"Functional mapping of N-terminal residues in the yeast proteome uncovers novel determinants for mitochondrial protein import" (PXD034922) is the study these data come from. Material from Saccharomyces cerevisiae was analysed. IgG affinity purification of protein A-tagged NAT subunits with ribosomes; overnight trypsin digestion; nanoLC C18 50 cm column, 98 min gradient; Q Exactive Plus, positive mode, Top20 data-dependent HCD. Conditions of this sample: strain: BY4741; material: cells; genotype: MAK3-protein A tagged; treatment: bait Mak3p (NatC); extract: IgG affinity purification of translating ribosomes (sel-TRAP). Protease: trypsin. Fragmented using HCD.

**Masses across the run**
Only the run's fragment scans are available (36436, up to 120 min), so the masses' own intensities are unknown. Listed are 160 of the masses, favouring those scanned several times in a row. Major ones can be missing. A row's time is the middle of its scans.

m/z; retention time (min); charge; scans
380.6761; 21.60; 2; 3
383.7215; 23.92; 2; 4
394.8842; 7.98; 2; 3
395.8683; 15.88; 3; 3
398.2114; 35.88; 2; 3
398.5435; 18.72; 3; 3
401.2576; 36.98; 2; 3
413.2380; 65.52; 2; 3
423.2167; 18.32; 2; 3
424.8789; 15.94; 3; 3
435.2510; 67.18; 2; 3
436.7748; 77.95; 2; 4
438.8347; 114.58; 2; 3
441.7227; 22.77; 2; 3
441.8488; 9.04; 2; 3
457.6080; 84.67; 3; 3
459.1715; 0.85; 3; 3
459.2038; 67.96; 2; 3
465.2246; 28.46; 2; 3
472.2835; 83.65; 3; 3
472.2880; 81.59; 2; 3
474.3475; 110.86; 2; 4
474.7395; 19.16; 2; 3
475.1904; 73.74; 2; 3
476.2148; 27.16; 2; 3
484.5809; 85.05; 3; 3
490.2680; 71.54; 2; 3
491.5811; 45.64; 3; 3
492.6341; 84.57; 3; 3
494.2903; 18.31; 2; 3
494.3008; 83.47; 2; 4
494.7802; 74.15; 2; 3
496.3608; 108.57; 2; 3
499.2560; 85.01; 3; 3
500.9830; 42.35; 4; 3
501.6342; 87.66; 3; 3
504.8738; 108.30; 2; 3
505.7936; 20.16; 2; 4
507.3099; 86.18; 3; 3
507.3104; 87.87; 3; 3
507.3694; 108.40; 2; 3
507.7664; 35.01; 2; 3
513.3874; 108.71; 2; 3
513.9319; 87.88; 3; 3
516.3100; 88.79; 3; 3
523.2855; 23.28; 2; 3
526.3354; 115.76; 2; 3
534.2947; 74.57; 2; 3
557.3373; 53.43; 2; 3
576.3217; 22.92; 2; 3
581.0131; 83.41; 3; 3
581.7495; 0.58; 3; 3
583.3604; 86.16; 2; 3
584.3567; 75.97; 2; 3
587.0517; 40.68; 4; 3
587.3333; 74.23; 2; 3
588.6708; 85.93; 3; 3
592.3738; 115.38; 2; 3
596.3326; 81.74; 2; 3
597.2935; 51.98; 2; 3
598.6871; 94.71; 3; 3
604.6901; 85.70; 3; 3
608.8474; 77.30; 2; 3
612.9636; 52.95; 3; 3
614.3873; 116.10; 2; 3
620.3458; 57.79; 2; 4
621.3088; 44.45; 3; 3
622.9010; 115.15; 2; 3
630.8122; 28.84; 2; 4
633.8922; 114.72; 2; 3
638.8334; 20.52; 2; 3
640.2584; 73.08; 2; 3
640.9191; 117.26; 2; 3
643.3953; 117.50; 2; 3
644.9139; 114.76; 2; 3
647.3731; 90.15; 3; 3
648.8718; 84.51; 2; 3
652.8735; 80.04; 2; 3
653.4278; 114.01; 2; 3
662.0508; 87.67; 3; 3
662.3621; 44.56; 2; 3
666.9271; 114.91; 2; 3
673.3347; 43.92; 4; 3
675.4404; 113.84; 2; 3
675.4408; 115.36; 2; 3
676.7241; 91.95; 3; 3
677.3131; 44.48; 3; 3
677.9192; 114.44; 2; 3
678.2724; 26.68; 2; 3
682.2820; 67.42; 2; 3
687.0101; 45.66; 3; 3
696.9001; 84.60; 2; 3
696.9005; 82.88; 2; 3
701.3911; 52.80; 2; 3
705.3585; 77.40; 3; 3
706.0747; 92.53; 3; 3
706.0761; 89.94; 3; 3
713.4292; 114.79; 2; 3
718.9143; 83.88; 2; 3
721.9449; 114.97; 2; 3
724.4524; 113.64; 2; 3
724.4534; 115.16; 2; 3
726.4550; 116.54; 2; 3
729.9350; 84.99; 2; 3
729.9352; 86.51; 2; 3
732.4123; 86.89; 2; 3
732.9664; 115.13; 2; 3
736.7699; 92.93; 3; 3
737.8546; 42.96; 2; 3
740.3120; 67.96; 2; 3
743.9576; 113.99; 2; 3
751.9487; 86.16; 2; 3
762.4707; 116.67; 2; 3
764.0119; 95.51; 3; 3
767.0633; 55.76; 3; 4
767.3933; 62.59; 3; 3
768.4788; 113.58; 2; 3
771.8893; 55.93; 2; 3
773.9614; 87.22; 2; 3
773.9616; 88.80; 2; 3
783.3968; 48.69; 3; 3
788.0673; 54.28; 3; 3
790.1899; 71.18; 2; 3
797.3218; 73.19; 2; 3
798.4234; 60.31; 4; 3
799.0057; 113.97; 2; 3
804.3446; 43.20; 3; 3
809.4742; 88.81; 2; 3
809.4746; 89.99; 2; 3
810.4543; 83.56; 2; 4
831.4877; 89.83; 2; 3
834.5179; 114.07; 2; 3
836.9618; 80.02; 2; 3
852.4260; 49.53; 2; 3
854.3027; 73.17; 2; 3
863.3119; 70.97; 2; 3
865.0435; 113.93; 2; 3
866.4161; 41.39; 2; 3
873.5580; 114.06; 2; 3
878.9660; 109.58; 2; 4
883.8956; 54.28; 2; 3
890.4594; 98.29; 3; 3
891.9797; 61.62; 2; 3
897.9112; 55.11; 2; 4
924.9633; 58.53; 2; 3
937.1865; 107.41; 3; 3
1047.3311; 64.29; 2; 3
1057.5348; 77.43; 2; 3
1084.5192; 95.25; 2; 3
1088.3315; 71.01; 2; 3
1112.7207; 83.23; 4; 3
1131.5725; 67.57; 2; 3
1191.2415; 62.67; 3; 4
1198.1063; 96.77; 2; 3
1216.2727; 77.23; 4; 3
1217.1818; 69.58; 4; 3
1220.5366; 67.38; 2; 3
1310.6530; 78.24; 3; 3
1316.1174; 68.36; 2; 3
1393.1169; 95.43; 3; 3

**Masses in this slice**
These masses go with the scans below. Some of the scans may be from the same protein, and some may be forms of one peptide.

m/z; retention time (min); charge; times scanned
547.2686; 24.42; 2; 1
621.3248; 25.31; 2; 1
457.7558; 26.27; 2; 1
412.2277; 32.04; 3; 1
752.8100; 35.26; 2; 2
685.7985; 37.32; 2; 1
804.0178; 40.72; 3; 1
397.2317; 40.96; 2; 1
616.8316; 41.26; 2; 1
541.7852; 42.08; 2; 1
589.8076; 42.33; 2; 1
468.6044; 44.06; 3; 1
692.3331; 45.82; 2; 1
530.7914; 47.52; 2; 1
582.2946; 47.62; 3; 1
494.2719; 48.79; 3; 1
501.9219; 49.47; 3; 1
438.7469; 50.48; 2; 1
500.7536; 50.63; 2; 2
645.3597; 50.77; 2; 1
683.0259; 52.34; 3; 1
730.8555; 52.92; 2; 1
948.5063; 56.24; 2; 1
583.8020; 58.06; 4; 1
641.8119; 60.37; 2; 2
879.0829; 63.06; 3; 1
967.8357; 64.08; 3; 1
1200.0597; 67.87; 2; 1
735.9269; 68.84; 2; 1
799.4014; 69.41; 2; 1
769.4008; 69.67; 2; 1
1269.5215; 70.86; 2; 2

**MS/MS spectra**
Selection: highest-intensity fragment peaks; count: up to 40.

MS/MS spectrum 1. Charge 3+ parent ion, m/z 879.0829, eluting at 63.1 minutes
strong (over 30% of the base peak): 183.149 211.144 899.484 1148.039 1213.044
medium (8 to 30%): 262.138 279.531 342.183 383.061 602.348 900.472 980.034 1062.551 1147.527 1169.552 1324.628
Likeliest peptide: PLMYDEQSPIHDFYPAEVQLDK
Confidence: good, 90%
Could also be: none found
Protein: 5'-3' exoribonuclease 1 (XRN1, P22147)
Ion assignments: 183.15 (a2) | 211.14 (b2) | 262.14 (y2) | 342.18 (b3) | 602.35 (y5) | 899.48 (y8) | 1062.55 (y9) | 1147.53 (y19++) | 1213.04 (y20++) | 1324.63 (y11)

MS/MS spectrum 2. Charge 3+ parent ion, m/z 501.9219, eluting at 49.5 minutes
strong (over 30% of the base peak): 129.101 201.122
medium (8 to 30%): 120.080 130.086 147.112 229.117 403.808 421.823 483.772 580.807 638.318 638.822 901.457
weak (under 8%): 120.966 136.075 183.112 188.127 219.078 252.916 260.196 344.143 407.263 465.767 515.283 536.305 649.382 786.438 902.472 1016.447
Likeliest peptide: DLDMKDHLEFLK
Confidence: firm, 99%
Could also be: none found
Protein: 5'-3' exoribonuclease 1 (XRN1, P22147)
Ion assignments: 120.08 (immonium F) | 129.10 (y1-H2O) | 130.09 (y1-NH3) | 147.11 (y1) | 201.12 (a2) | 229.12 (b2) | 260.20 (y2) | 344.14 (b3) | 407.26 (y3) | 515.28 (y8++) | 536.31 (y4) | 580.81 (y9++) | 638.32 (y10++) | 638.82 (y10++ 13C) | 649.38 (y5) | 786.44 (y6)

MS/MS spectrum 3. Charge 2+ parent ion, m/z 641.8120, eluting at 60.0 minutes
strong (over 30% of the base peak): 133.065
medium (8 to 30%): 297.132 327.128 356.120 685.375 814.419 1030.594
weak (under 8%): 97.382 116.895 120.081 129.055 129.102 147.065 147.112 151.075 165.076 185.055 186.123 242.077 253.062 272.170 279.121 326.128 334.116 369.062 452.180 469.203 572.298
Likeliest peptide: SN[Ammonia-loss]GNIEIWNPR
Confidence: fair, 70%
Could also be: none found
Protein: U3 small nucleolar RNA-associated protein 4 (UTP4, Q06679), if the peptide is right
Ion assignments: 185.06 (b2) | 242.08 (b3) | 272.17 (y2) | 356.12 (b4) | 452.18 (b5-NH3) | 469.20 (b5) | 572.30 (y4) | 685.38 (y5) | 814.42 (y6)

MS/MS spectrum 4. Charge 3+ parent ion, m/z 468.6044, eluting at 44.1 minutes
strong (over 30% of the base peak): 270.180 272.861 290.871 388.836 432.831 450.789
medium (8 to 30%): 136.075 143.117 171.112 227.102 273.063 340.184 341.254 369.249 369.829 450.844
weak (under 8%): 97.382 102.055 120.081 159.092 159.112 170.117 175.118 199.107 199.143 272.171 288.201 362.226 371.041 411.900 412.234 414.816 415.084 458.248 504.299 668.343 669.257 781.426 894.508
Likeliest peptide: VAPELLLNEHIR
Confidence: good, 90%
Could also be: none found
Protein: Putative serine/threonine-protein kinase YPL150W (YPL150W, Q12152)
Ion assignments: 102.06 (immonium E) | 143.12 (a2) | 171.11 (b2) | 175.12 (y1) | 288.20 (y2) | 411.90 (y10+++) | 412.23 (y10+++ 13C) | 504.30 (y8++) | 668.34 (y5) | 781.43 (y6) | 894.51 (y7)

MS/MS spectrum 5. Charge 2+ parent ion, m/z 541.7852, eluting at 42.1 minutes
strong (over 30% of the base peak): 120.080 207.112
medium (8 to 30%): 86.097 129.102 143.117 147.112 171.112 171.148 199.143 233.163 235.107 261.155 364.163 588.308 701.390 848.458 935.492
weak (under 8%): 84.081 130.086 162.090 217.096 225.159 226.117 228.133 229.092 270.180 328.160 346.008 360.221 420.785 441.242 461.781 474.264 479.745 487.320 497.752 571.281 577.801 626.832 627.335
Likeliest peptide: FSFINNVNK
Confidence: firm, 99%
Could also be: none found
Protein: Ubiquitin carboxyl-terminal hydrolase 3 (UBP3, Q01477)
Ion assignments: 84.08 (immonium K-NH3) | 86.10 (immonium L/I) | 120.08 (immonium F) | 129.10 (y1-H2O) | 130.09 (y1-NH3) | 147.11 (y1) | 207.11 (a2) | 217.10 (b2-H2O) | 228.13 (internal-IN) | 229.09 (internal-NN) | 235.11 (b2) | 261.16 (y2) | 328.16 (internal-NNV) | 360.22 (y3) | 364.16 (b3-H2O) | 441.24 (internal-INNV) | 474.26 (y4) | 571.28 (y5-NH3) | 588.31 (y5) | 701.39 (y6) | 848.46 (y7) | 935.49 (y8)

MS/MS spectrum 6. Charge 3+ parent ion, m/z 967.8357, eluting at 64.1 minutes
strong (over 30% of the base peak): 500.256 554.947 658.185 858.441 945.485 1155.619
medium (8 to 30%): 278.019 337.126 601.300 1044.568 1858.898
Likeliest peptide: AFLSPSTQLVPTNTSTTPLSGSLTPNNR
Confidence: tentative, 60%
Could also be: none found
Protein: Membrane-anchored lipid-binding protein YSP2 (YSP2, Q06681), if the peptide is right
Ion assignments: 500.26 (y4) | 601.30 (y5) | 858.44 (y8) | 945.49 (y9) | 1044.57 (b10) | 1155.62 (y11)

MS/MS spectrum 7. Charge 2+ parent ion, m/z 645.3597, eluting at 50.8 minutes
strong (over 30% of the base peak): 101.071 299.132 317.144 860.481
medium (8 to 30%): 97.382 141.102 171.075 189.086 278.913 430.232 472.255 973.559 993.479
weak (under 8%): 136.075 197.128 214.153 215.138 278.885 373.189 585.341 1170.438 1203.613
Likeliest peptide: STQIPQFVLEK
Confidence: good, 90%
Could also be: none found
Protein: Probable ATP-dependent RNA helicase DHR2 (DHR2, P36009)
Ion assignments: 101.07 (immonium Q) | 171.08 (b2-H2O) | 189.09 (b2) | 299.13 (b3-H2O) | 317.14 (b3) | 430.23 (b4) | 472.26 (internal-PQFV) | 860.48 (y7) | 973.56 (y8)

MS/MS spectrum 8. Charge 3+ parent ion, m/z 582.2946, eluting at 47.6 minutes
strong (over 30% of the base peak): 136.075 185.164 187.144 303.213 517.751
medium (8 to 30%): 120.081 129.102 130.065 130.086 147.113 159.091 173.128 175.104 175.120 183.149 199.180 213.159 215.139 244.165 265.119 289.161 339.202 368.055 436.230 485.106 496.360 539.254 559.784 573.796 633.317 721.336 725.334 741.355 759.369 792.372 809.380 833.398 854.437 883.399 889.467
Likeliest peptide: VLFDHEIVAGNNFGGR
Confidence: firm, 99%
Could also be: none found
Protein: 5'-3' exoribonuclease 1 (XRN1, P22147)
Ion assignments: 120.08 (immonium F) | 175.12 (y1) | 185.16 (a2) | 213.16 (b2) | 289.16 (y3) | 436.23 (y4) | 721.34 (y7) | 741.36 (b6) | 792.37 (y8) | 854.44 (b7)

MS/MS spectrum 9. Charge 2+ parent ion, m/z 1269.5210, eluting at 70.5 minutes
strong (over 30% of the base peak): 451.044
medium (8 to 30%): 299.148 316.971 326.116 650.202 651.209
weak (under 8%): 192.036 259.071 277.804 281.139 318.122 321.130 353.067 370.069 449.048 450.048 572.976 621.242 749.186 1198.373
Likeliest peptide: unassigned

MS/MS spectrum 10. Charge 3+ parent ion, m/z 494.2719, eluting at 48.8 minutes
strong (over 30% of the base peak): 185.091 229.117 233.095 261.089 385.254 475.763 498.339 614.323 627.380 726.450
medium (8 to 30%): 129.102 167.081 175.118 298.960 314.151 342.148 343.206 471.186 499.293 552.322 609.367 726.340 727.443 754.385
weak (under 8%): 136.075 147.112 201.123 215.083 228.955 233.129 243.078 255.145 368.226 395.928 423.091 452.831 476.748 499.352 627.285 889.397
Likeliest peptide: KIFYMAIDGVAPR
Confidence: firm, 99%
Could also be: none found
Protein: 5'-3' exoribonuclease 1 (XRN1, P22147)
Ion assignments: 136.08 (immonium Y) | 175.12 (y1) | 255.15 (y2-NH3) | 343.21 (y3) | 499.29 (y5) | 552.32 (b4) | 614.32 (y6) | 754.39 (b6)

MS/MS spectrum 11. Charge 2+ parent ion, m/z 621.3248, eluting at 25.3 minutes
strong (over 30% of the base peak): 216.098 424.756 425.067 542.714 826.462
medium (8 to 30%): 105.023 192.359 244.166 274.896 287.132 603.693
Likeliest peptide: SQAEPSGIVEPK
Confidence: good, 90%
Could also be: none found
Protein: Nucleolar protein NET1 (NET1, P47035)
Ion assignments: 216.10 (b2) | 244.17 (y2) | 287.13 (b3) | 826.46 (y8)

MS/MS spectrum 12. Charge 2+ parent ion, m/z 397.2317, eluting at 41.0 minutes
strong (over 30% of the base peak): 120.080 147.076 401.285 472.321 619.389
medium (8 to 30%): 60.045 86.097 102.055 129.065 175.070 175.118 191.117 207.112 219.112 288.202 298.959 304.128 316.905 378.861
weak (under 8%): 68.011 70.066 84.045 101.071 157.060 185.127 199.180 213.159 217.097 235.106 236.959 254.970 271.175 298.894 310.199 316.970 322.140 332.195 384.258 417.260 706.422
Likeliest peptide: SSFALLR
Confidence: firm, 99%
Could also be: none found
Protein: 5'-3' exoribonuclease 1 (XRN1, P22147)
Ion assignments: 60.05 (a1) | 86.10 (immonium L/I) | 120.08 (immonium F) | 147.08 (a2) | 157.06 (b2-H2O) | 175.07 (b2) | 175.12 (y1) | 185.13 (internal-AL) | 191.12 (internal-FA-CO) | 207.11 (internal-SF-CO) | 217.10 (internal-SF-H2O) | 219.11 (internal-FA) | 235.11 (internal-SF) | 271.18 (y2-NH3) | 288.20 (y2) | 304.13 (b3-H2O) | 310.20 (y5++) | 322.14 (b3) | 332.20 (internal-FAL) | 384.26 (y3-NH3) | 401.29 (y3) | 472.32 (y4) | 619.39 (y5) | 706.42 (y6)

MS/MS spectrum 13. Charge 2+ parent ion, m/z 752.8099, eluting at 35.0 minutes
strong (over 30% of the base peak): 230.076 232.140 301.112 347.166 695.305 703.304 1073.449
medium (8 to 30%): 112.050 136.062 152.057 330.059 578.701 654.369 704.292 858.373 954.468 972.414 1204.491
Likeliest peptide: DNAMTNYNAYN[Deamidated]GR
Confidence: firm, 98%
Could also be: none found
Protein: Ubiquitin carboxyl-terminal hydrolase 3 (UBP3, Q01477)
Ion assignments: 230.08 (b2) | 232.14 (y2) | 301.11 (b3) | 347.17 (y3) | 695.31 (y6) | 858.37 (y7) | 972.41 (y8) | 1073.45 (y9) | 1204.49 (y10)

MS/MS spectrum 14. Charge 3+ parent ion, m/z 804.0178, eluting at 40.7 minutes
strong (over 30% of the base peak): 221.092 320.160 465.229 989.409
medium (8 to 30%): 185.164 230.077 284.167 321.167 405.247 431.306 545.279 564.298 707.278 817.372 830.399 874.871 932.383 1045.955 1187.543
Likeliest peptide: YGVINDDSTEENGWHEVSGSSK
Confidence: good, 90%
Could also be: none found
Protein: Ubiquitin carboxyl-terminal hydrolase 3 (UBP3, Q01477)
Ion assignments: 221.09 (b2) | 230.08 (internal-ND) | 320.16 (b3) | 465.23 (y5) | 564.30 (y6) | 830.40 (y8) | 874.87 (y16++) | 932.38 (y17++) | 989.41 (y18++) | 1045.96 (y19++) | 1187.54 (y11)

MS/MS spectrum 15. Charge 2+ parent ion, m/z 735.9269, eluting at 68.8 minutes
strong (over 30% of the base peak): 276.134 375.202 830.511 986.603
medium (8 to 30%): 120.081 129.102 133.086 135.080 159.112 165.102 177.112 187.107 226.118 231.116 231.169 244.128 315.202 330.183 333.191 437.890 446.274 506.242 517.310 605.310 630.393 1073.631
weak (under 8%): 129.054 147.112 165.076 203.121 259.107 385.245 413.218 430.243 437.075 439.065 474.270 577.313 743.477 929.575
Likeliest peptide: KIYINLALGSHNK
Confidence: tentative, 50%
Could also be: none found
Protein: Mediator of RNA polymerase II transcription subunit 13 (SSN2, P38931), if the peptide is right
Ion assignments: 129.10 (y1-H2O) | 147.11 (y1) | 244.13 (y2-NH3) | 929.58 (b8) | 986.60 (b9) | 1073.63 (b10)

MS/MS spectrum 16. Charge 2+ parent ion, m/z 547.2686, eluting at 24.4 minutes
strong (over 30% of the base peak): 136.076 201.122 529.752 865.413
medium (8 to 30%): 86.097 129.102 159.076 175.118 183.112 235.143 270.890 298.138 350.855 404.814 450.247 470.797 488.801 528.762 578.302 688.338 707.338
Likeliest peptide: EVSAEQFQR
Confidence: firm, 99%
Could also be: none found
Protein: Serine/threonine-protein kinase TOR2 (TOR2, P32600)
Ion assignments: 159.08 (internal-SA) | 175.12 (y1) | 201.12 (a2) | 298.14 (b3-H2O) | 450.25 (y3) | 578.30 (y4) | 707.34 (y5) | 865.41 (y7)

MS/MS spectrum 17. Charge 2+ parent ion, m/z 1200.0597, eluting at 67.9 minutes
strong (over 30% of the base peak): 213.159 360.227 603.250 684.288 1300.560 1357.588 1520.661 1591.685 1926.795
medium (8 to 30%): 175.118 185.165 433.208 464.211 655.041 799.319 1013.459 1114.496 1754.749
Likeliest peptide: VIFLGDYAYGGETTIDGYSSDR
Confidence: firm, 99%
Could also be: none found
Protein: 5'-3' exoribonuclease 1 (XRN1, P22147)
Ion assignments: 175.12 (y1) | 185.17 (a2) | 213.16 (b2) | 360.23 (b3) | 433.21 (internal-FLGD) | 464.21 (y4) | 684.29 (y6) | 799.32 (y7) | 1013.46 (y9) | 1114.50 (y10) | 1300.56 (y12) | 1357.59 (y13) | 1520.66 (y14) | 1591.69 (y15) | 1754.75 (y16) | 1926.80 (y18)

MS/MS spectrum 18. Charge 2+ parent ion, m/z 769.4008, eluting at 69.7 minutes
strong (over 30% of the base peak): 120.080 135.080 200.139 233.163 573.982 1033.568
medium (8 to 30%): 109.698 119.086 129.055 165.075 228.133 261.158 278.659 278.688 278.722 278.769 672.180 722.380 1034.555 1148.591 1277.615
Likeliest peptide: IFEDPTIIEAFSR
Confidence: good, 90%
Could also be: none found
Protein: RQC trigger complex subunit CUE3 (CUE3, P53137)
Ion assignments: 120.08 (immonium F) | 233.16 (a2) | 261.16 (b2) | 722.38 (y6) | 1033.57 (y9) | 1148.59 (y10)

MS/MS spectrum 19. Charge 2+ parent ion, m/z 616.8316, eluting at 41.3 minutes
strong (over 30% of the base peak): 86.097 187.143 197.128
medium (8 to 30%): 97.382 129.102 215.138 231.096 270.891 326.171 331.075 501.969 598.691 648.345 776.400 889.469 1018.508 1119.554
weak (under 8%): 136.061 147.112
Likeliest peptide: ITELQLQEMK
Confidence: firm, 99%
Could also be: none found
Protein: Membrane-anchored lipid-binding protein YSP2 (YSP2, Q06681)
Ion assignments: 86.10 (immonium L/I) | 129.10 (y1-H2O) | 147.11 (y1) | 187.14 (a2) | 197.13 (b2-H2O) | 215.14 (b2) | 231.10 (internal-TE) | 326.17 (b3-H2O) | 648.35 (y5) | 776.40 (y6) | 889.47 (y7) | 1018.51 (y8) | 1119.55 (y9)

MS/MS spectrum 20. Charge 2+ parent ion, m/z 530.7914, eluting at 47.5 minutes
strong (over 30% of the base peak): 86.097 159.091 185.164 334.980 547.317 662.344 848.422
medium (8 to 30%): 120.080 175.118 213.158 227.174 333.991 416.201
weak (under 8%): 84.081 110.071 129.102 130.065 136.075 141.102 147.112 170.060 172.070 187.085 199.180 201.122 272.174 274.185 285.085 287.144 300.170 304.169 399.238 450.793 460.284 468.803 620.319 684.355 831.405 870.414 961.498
Likeliest peptide: VLWDSSVVR
Confidence: firm, 99%
Could also be: none found
Protein: U3 small nucleolar RNA-associated protein 20 (UTP20, P35194)
Ion assignments: 86.10 (immonium L/I) | 159.09 (immonium W) | 175.12 (y1) | 185.16 (a2) | 213.16 (b2) | 272.17 (internal-LW-CO) | 274.19 (y2) | 300.17 (internal-LW) | 399.24 (b3) | 416.20 (y7-NH3++) | 460.28 (y4) | 547.32 (y5) | 662.34 (y6) | 848.42 (y7) | 961.50 (y8)

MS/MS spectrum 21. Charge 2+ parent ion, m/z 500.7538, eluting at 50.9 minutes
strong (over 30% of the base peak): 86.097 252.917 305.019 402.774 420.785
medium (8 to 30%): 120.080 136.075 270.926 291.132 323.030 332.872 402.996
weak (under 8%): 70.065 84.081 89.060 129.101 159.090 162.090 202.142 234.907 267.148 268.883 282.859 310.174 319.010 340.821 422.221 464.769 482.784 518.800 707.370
Likeliest peptide: no peptide assigned

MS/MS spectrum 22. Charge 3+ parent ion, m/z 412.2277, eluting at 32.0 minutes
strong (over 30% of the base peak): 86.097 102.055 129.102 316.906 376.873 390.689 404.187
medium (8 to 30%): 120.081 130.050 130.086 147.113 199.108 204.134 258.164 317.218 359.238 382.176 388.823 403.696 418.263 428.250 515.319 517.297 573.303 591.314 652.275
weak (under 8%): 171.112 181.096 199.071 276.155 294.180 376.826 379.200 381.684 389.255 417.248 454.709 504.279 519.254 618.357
Likeliest peptide: KFLDSEPTIGK
Confidence: firm, 99%
Could also be: none found
Protein: 5'-3' exoribonuclease 1 (XRN1, P22147)
Ion assignments: 86.10 (immonium L/I) | 102.06 (immonium E) | 120.08 (immonium F) | 129.10 (y1-H2O) | 130.09 (y1-NH3) | 147.11 (y1) | 204.13 (y2) | 258.16 (y5++) | 317.22 (y3) | 389.26 (b3) | 418.26 (y4) | 504.28 (b4) | 515.32 (y5) | 573.30 (b5-H2O) | 591.31 (b5)

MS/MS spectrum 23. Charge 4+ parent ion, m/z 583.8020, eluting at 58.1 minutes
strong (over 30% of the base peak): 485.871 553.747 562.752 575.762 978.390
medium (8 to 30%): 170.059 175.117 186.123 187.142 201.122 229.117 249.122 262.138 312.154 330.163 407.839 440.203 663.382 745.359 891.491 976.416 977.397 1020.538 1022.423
Likeliest peptide: IDTILSGKPEEEGYHLFLDR
Confidence: good, 90%
Could also be: none found
Protein: Factor arrest protein 8 (FAR8, Q05040)
Ion assignments: 175.12 (y1) | 201.12 (a2) | 229.12 (b2) | 312.15 (b3-H2O) | 330.16 (b3) | 663.38 (y5) | 1020.54 (y8)

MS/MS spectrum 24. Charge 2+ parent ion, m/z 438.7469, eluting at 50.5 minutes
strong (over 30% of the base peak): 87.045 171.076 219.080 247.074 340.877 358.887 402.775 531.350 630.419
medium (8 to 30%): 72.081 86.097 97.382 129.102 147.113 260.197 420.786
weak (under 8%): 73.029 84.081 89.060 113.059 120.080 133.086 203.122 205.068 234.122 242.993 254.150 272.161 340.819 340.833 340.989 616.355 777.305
Likeliest peptide: DMVGTLLK
Confidence: firm, 98%
Could also be: none found
Protein: U3 small nucleolar RNA-associated protein 20 (UTP20, P35194)
Ion assignments: 72.08 (immonium V) | 84.08 (immonium K-NH3) | 86.10 (immonium L/I) | 129.10 (y1-H2O) | 147.11 (y1) | 219.08 (a2) | 247.07 (b2) | 254.15 (internal-GTL-H2O) | 260.20 (y2) | 272.16 (internal-GTL) | 531.35 (y5) | 630.42 (y6)

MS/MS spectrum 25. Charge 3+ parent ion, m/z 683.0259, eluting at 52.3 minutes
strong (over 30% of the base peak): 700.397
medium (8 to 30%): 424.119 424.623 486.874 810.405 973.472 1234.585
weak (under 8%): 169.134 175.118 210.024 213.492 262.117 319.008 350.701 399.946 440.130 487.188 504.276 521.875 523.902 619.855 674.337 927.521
Likeliest peptide: KPNTSPQGYFNIPVTIDR
Confidence: good, 90%
Could also be: none found
Protein: Membrane-anchored lipid-binding protein YSP2 (YSP2, Q06681)
Ion assignments: 175.12 (y1) | 262.12 (internal-FN) | 350.70 (y6++) | 504.28 (y4) | 674.34 (b12++) | 700.40 (y6) | 810.41 (b8) | 927.52 (y8) | 973.47 (b9) | 1234.59 (b11)

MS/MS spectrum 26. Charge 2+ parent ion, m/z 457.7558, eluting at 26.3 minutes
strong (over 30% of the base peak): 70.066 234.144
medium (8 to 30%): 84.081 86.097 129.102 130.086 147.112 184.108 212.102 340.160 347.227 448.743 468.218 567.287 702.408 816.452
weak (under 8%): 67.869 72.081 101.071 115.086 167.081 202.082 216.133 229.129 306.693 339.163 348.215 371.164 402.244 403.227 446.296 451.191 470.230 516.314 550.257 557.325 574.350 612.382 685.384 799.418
Likeliest peptide: SNTPLLGGR
Confidence: tentative, 55%
Could also be: none found
Protein: Protein SMY2 (SMY2, P32909), if the peptide is right
Ion assignments: 70.07 (immonium P) | 86.10 (immonium L/I) | 202.08 (b2) | 306.69 (y6++) | 348.22 (y7-H2O++) | 402.24 (y4) | 448.74 (precursor-H2O++) | 612.38 (y6)

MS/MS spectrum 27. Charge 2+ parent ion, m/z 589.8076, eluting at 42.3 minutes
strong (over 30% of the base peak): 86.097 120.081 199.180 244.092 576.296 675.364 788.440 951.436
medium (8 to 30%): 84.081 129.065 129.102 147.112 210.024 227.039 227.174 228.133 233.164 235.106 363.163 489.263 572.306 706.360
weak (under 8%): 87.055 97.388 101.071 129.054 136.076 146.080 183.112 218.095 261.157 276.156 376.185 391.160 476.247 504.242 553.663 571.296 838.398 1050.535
Likeliest peptide: GADFLVSGGVEK
Confidence: firm, 99%
Could also be: none found
Protein: U3 small nucleolar RNA-associated protein 4 (UTP4, Q06679)
Ion assignments: 84.08 (immonium K-NH3) | 86.10 (immonium L/I) | 101.07 (a2) | 120.08 (immonium F) | 129.07 (b2) | 129.10 (y1-H2O) | 147.11 (y1) | 233.16 (internal-FL-CO) | 244.09 (b3) | 261.16 (internal-FL) | 276.16 (y2) | 363.16 (a4) | 376.19 (internal-DFL) | 391.16 (b4) | 476.25 (a5) | 489.26 (y5) | 504.24 (b5) | 576.30 (y6) | 675.36 (y7) | 788.44 (y8) | 1050.54 (y10)

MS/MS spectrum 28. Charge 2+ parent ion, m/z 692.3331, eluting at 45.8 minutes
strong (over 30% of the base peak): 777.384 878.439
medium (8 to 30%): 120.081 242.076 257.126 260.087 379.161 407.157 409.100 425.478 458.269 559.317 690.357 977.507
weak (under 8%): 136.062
Likeliest peptide: GSDFVTSMTPVSR
Confidence: firm, 99%
Could also be: none found
Protein: Putative serine/threonine-protein kinase YPL150W (YPL150W, Q12152)
Ion assignments: 120.08 (immonium F) | 242.08 (b3-H2O) | 260.09 (b3) | 379.16 (a4) | 407.16 (b4) | 458.27 (y4) | 559.32 (y5) | 690.36 (y6) | 777.38 (y7) | 878.44 (y8) | 977.51 (y9)

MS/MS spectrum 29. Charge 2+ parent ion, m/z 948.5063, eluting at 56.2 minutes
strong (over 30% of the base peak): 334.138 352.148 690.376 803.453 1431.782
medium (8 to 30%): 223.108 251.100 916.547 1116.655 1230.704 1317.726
Likeliest peptide: SYTINSNSLLLNSTLQK
Confidence: firm, 99%
Could also be: none found
Protein: U3 small nucleolar RNA-associated protein 20 (UTP20, P35194)
Ion assignments: 223.11 (a2) | 251.10 (b2) | 334.14 (b3-H2O) | 352.15 (b3) | 690.38 (y6) | 803.45 (y7) | 916.55 (y8) | 1116.66 (y10) | 1230.70 (y11) | 1317.73 (y12) | 1431.78 (y13)

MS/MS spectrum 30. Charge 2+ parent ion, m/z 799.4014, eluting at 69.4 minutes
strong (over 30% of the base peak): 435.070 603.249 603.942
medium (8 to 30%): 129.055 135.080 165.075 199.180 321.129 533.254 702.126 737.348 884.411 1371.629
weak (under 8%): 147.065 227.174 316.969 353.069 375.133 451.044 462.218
Likeliest peptide: IIMENIFGFAGEEK
Confidence: good, 90%
Could also be: none found
Protein: U3 small nucleolar RNA-associated protein 20 (UTP20, P35194)
Ion assignments: 199.18 (a2) | 227.17 (b2) | 375.13 (internal-MEN) | 462.22 (y4) | 533.25 (y5) | 737.35 (y7) | 884.41 (y8) | 1371.63 (y12)

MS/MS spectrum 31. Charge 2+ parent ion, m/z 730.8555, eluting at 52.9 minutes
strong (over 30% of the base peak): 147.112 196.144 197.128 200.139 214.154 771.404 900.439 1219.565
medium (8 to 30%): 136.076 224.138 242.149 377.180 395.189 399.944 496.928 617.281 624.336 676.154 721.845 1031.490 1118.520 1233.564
Likeliest peptide: QLTSMEFSNLYK
Confidence: firm, 99%
Could also be: none found
Protein: Mediator of RNA polymerase II transcription subunit 5 (NUT1, P53114)
Ion assignments: 136.08 (immonium Y) | 147.11 (y1) | 214.15 (a2) | 224.14 (b2-H2O) | 242.15 (b2) | 624.34 (y5) | 721.85 (precursor-H2O++) | 771.40 (y6) | 900.44 (y7) | 1031.49 (y8) | 1118.52 (y9) | 1219.57 (y10)

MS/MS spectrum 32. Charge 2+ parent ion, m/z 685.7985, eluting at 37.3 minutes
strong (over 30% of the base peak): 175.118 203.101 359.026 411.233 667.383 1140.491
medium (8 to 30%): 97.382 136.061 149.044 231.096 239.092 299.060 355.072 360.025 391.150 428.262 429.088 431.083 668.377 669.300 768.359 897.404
Likeliest peptide: TENEEVMFTDR
Confidence: firm, 99%
Could also be: none found
Protein: E3 ubiquitin-protein ligase HEL2 (HEL2, Q05580)
Ion assignments: 175.12 (y1) | 203.10 (a2) | 231.10 (b2) | 669.30 (y5) | 768.36 (y6) | 897.40 (y7) | 1140.49 (y9)

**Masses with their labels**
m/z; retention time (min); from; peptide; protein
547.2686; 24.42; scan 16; EVSAEQFQR; TOR2
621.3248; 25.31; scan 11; SQAEPSGIVEPK; NET1
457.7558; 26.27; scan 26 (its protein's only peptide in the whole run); SNTPLLGGR (uncertain); SMY2, if the peptide is right (rests on one peptide)
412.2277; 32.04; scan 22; KFLDSEPTIGK; XRN1
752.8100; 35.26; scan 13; DNAMTNYNAYN[Deamidated]GR; UBP3
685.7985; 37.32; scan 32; TENEEVMFTDR; HEL2
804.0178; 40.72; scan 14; YGVINDDSTEENGWHEVSGSSK; UBP3
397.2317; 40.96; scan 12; SSFALLR; XRN1
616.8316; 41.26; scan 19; ITELQLQEMK; YSP2
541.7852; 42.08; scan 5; FSFINNVNK; UBP3
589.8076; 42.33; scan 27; GADFLVSGGVEK; UTP4
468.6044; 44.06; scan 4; VAPELLLNEHIR; YPL150W
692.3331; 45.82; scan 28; GSDFVTSMTPVSR; YPL150W
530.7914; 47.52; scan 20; VLWDSSVVR; UTP20
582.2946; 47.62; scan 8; VLFDHEIVAGNNFGGR; XRN1
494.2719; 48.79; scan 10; KIFYMAIDGVAPR; XRN1
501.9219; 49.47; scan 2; DLDMKDHLEFLK; XRN1
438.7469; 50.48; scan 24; DMVGTLLK; UTP20
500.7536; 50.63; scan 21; not assigned; -
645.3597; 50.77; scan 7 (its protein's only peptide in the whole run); STQIPQFVLEK; DHR2 (rests on one peptide)
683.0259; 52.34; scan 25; KPNTSPQGYFNIPVTIDR; YSP2
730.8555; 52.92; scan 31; QLTSMEFSNLYK; NUT1
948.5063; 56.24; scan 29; SYTINSNSLLLNSTLQK; UTP20
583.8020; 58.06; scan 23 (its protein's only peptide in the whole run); IDTILSGKPEEEGYHLFLDR; FAR8 (rests on one peptide)
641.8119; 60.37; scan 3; SN[Ammonia-loss]GNIEIWNPR (uncertain); UTP4, if the peptide is right
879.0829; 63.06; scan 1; PLMYDEQSPIHDFYPAEVQLDK; XRN1
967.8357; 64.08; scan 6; AFLSPSTQLVPTNTSTTPLSGSLTPNNR (uncertain); YSP2, if the peptide is right
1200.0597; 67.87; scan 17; VIFLGDYAYGGETTIDGYSSDR; XRN1
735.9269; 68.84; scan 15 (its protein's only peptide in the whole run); KIYINLALGSHNK (only a guess); SSN2, if the peptide is right (rests on one peptide)
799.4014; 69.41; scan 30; IIMENIFGFAGEEK; UTP20
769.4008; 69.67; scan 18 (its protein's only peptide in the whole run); IFEDPTIIEAFSR; CUE3 (rests on one peptide)
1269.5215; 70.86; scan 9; not assigned; -

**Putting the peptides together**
- Scans 1, 2, 8, 10, 12, 17 and 22: 7 peptides of 5'-3' exoribonuclease 1 (XRN1, P22147). These scans cover residues 79-91, 423-434, 610-631, 929-950, 959-969, 1155-1161 and 1202-1217 of its 1528 residues.
- Scans 4 and 28: 2 peptides of Putative serine/threonine-protein kinase YPL150W (YPL150W, Q12152). These scans cover residues 414-426 and 566-577 of its 901 residues.
- Scans 5, 13 and 14: 3 peptides of Ubiquitin carboxyl-terminal hydrolase 3 (UBP3, Q01477). These scans cover residues 656-677 and 785-806 of its 912 residues.
- Scans 19 and 25: 2 peptides of Membrane-anchored lipid-binding protein YSP2 (YSP2, Q06681). These scans cover residues 153-170 and 1413-1422 of its 1438 residues. Scan 6 may belong here too.
- Scans 20, 24, 29 and 30: 4 peptides of U3 small nucleolar RNA-associated protein 20 (UTP20, P35194). These scans cover residues 517-524, 727-735, 1720-1733 and 1854-1870 of its 2493 residues.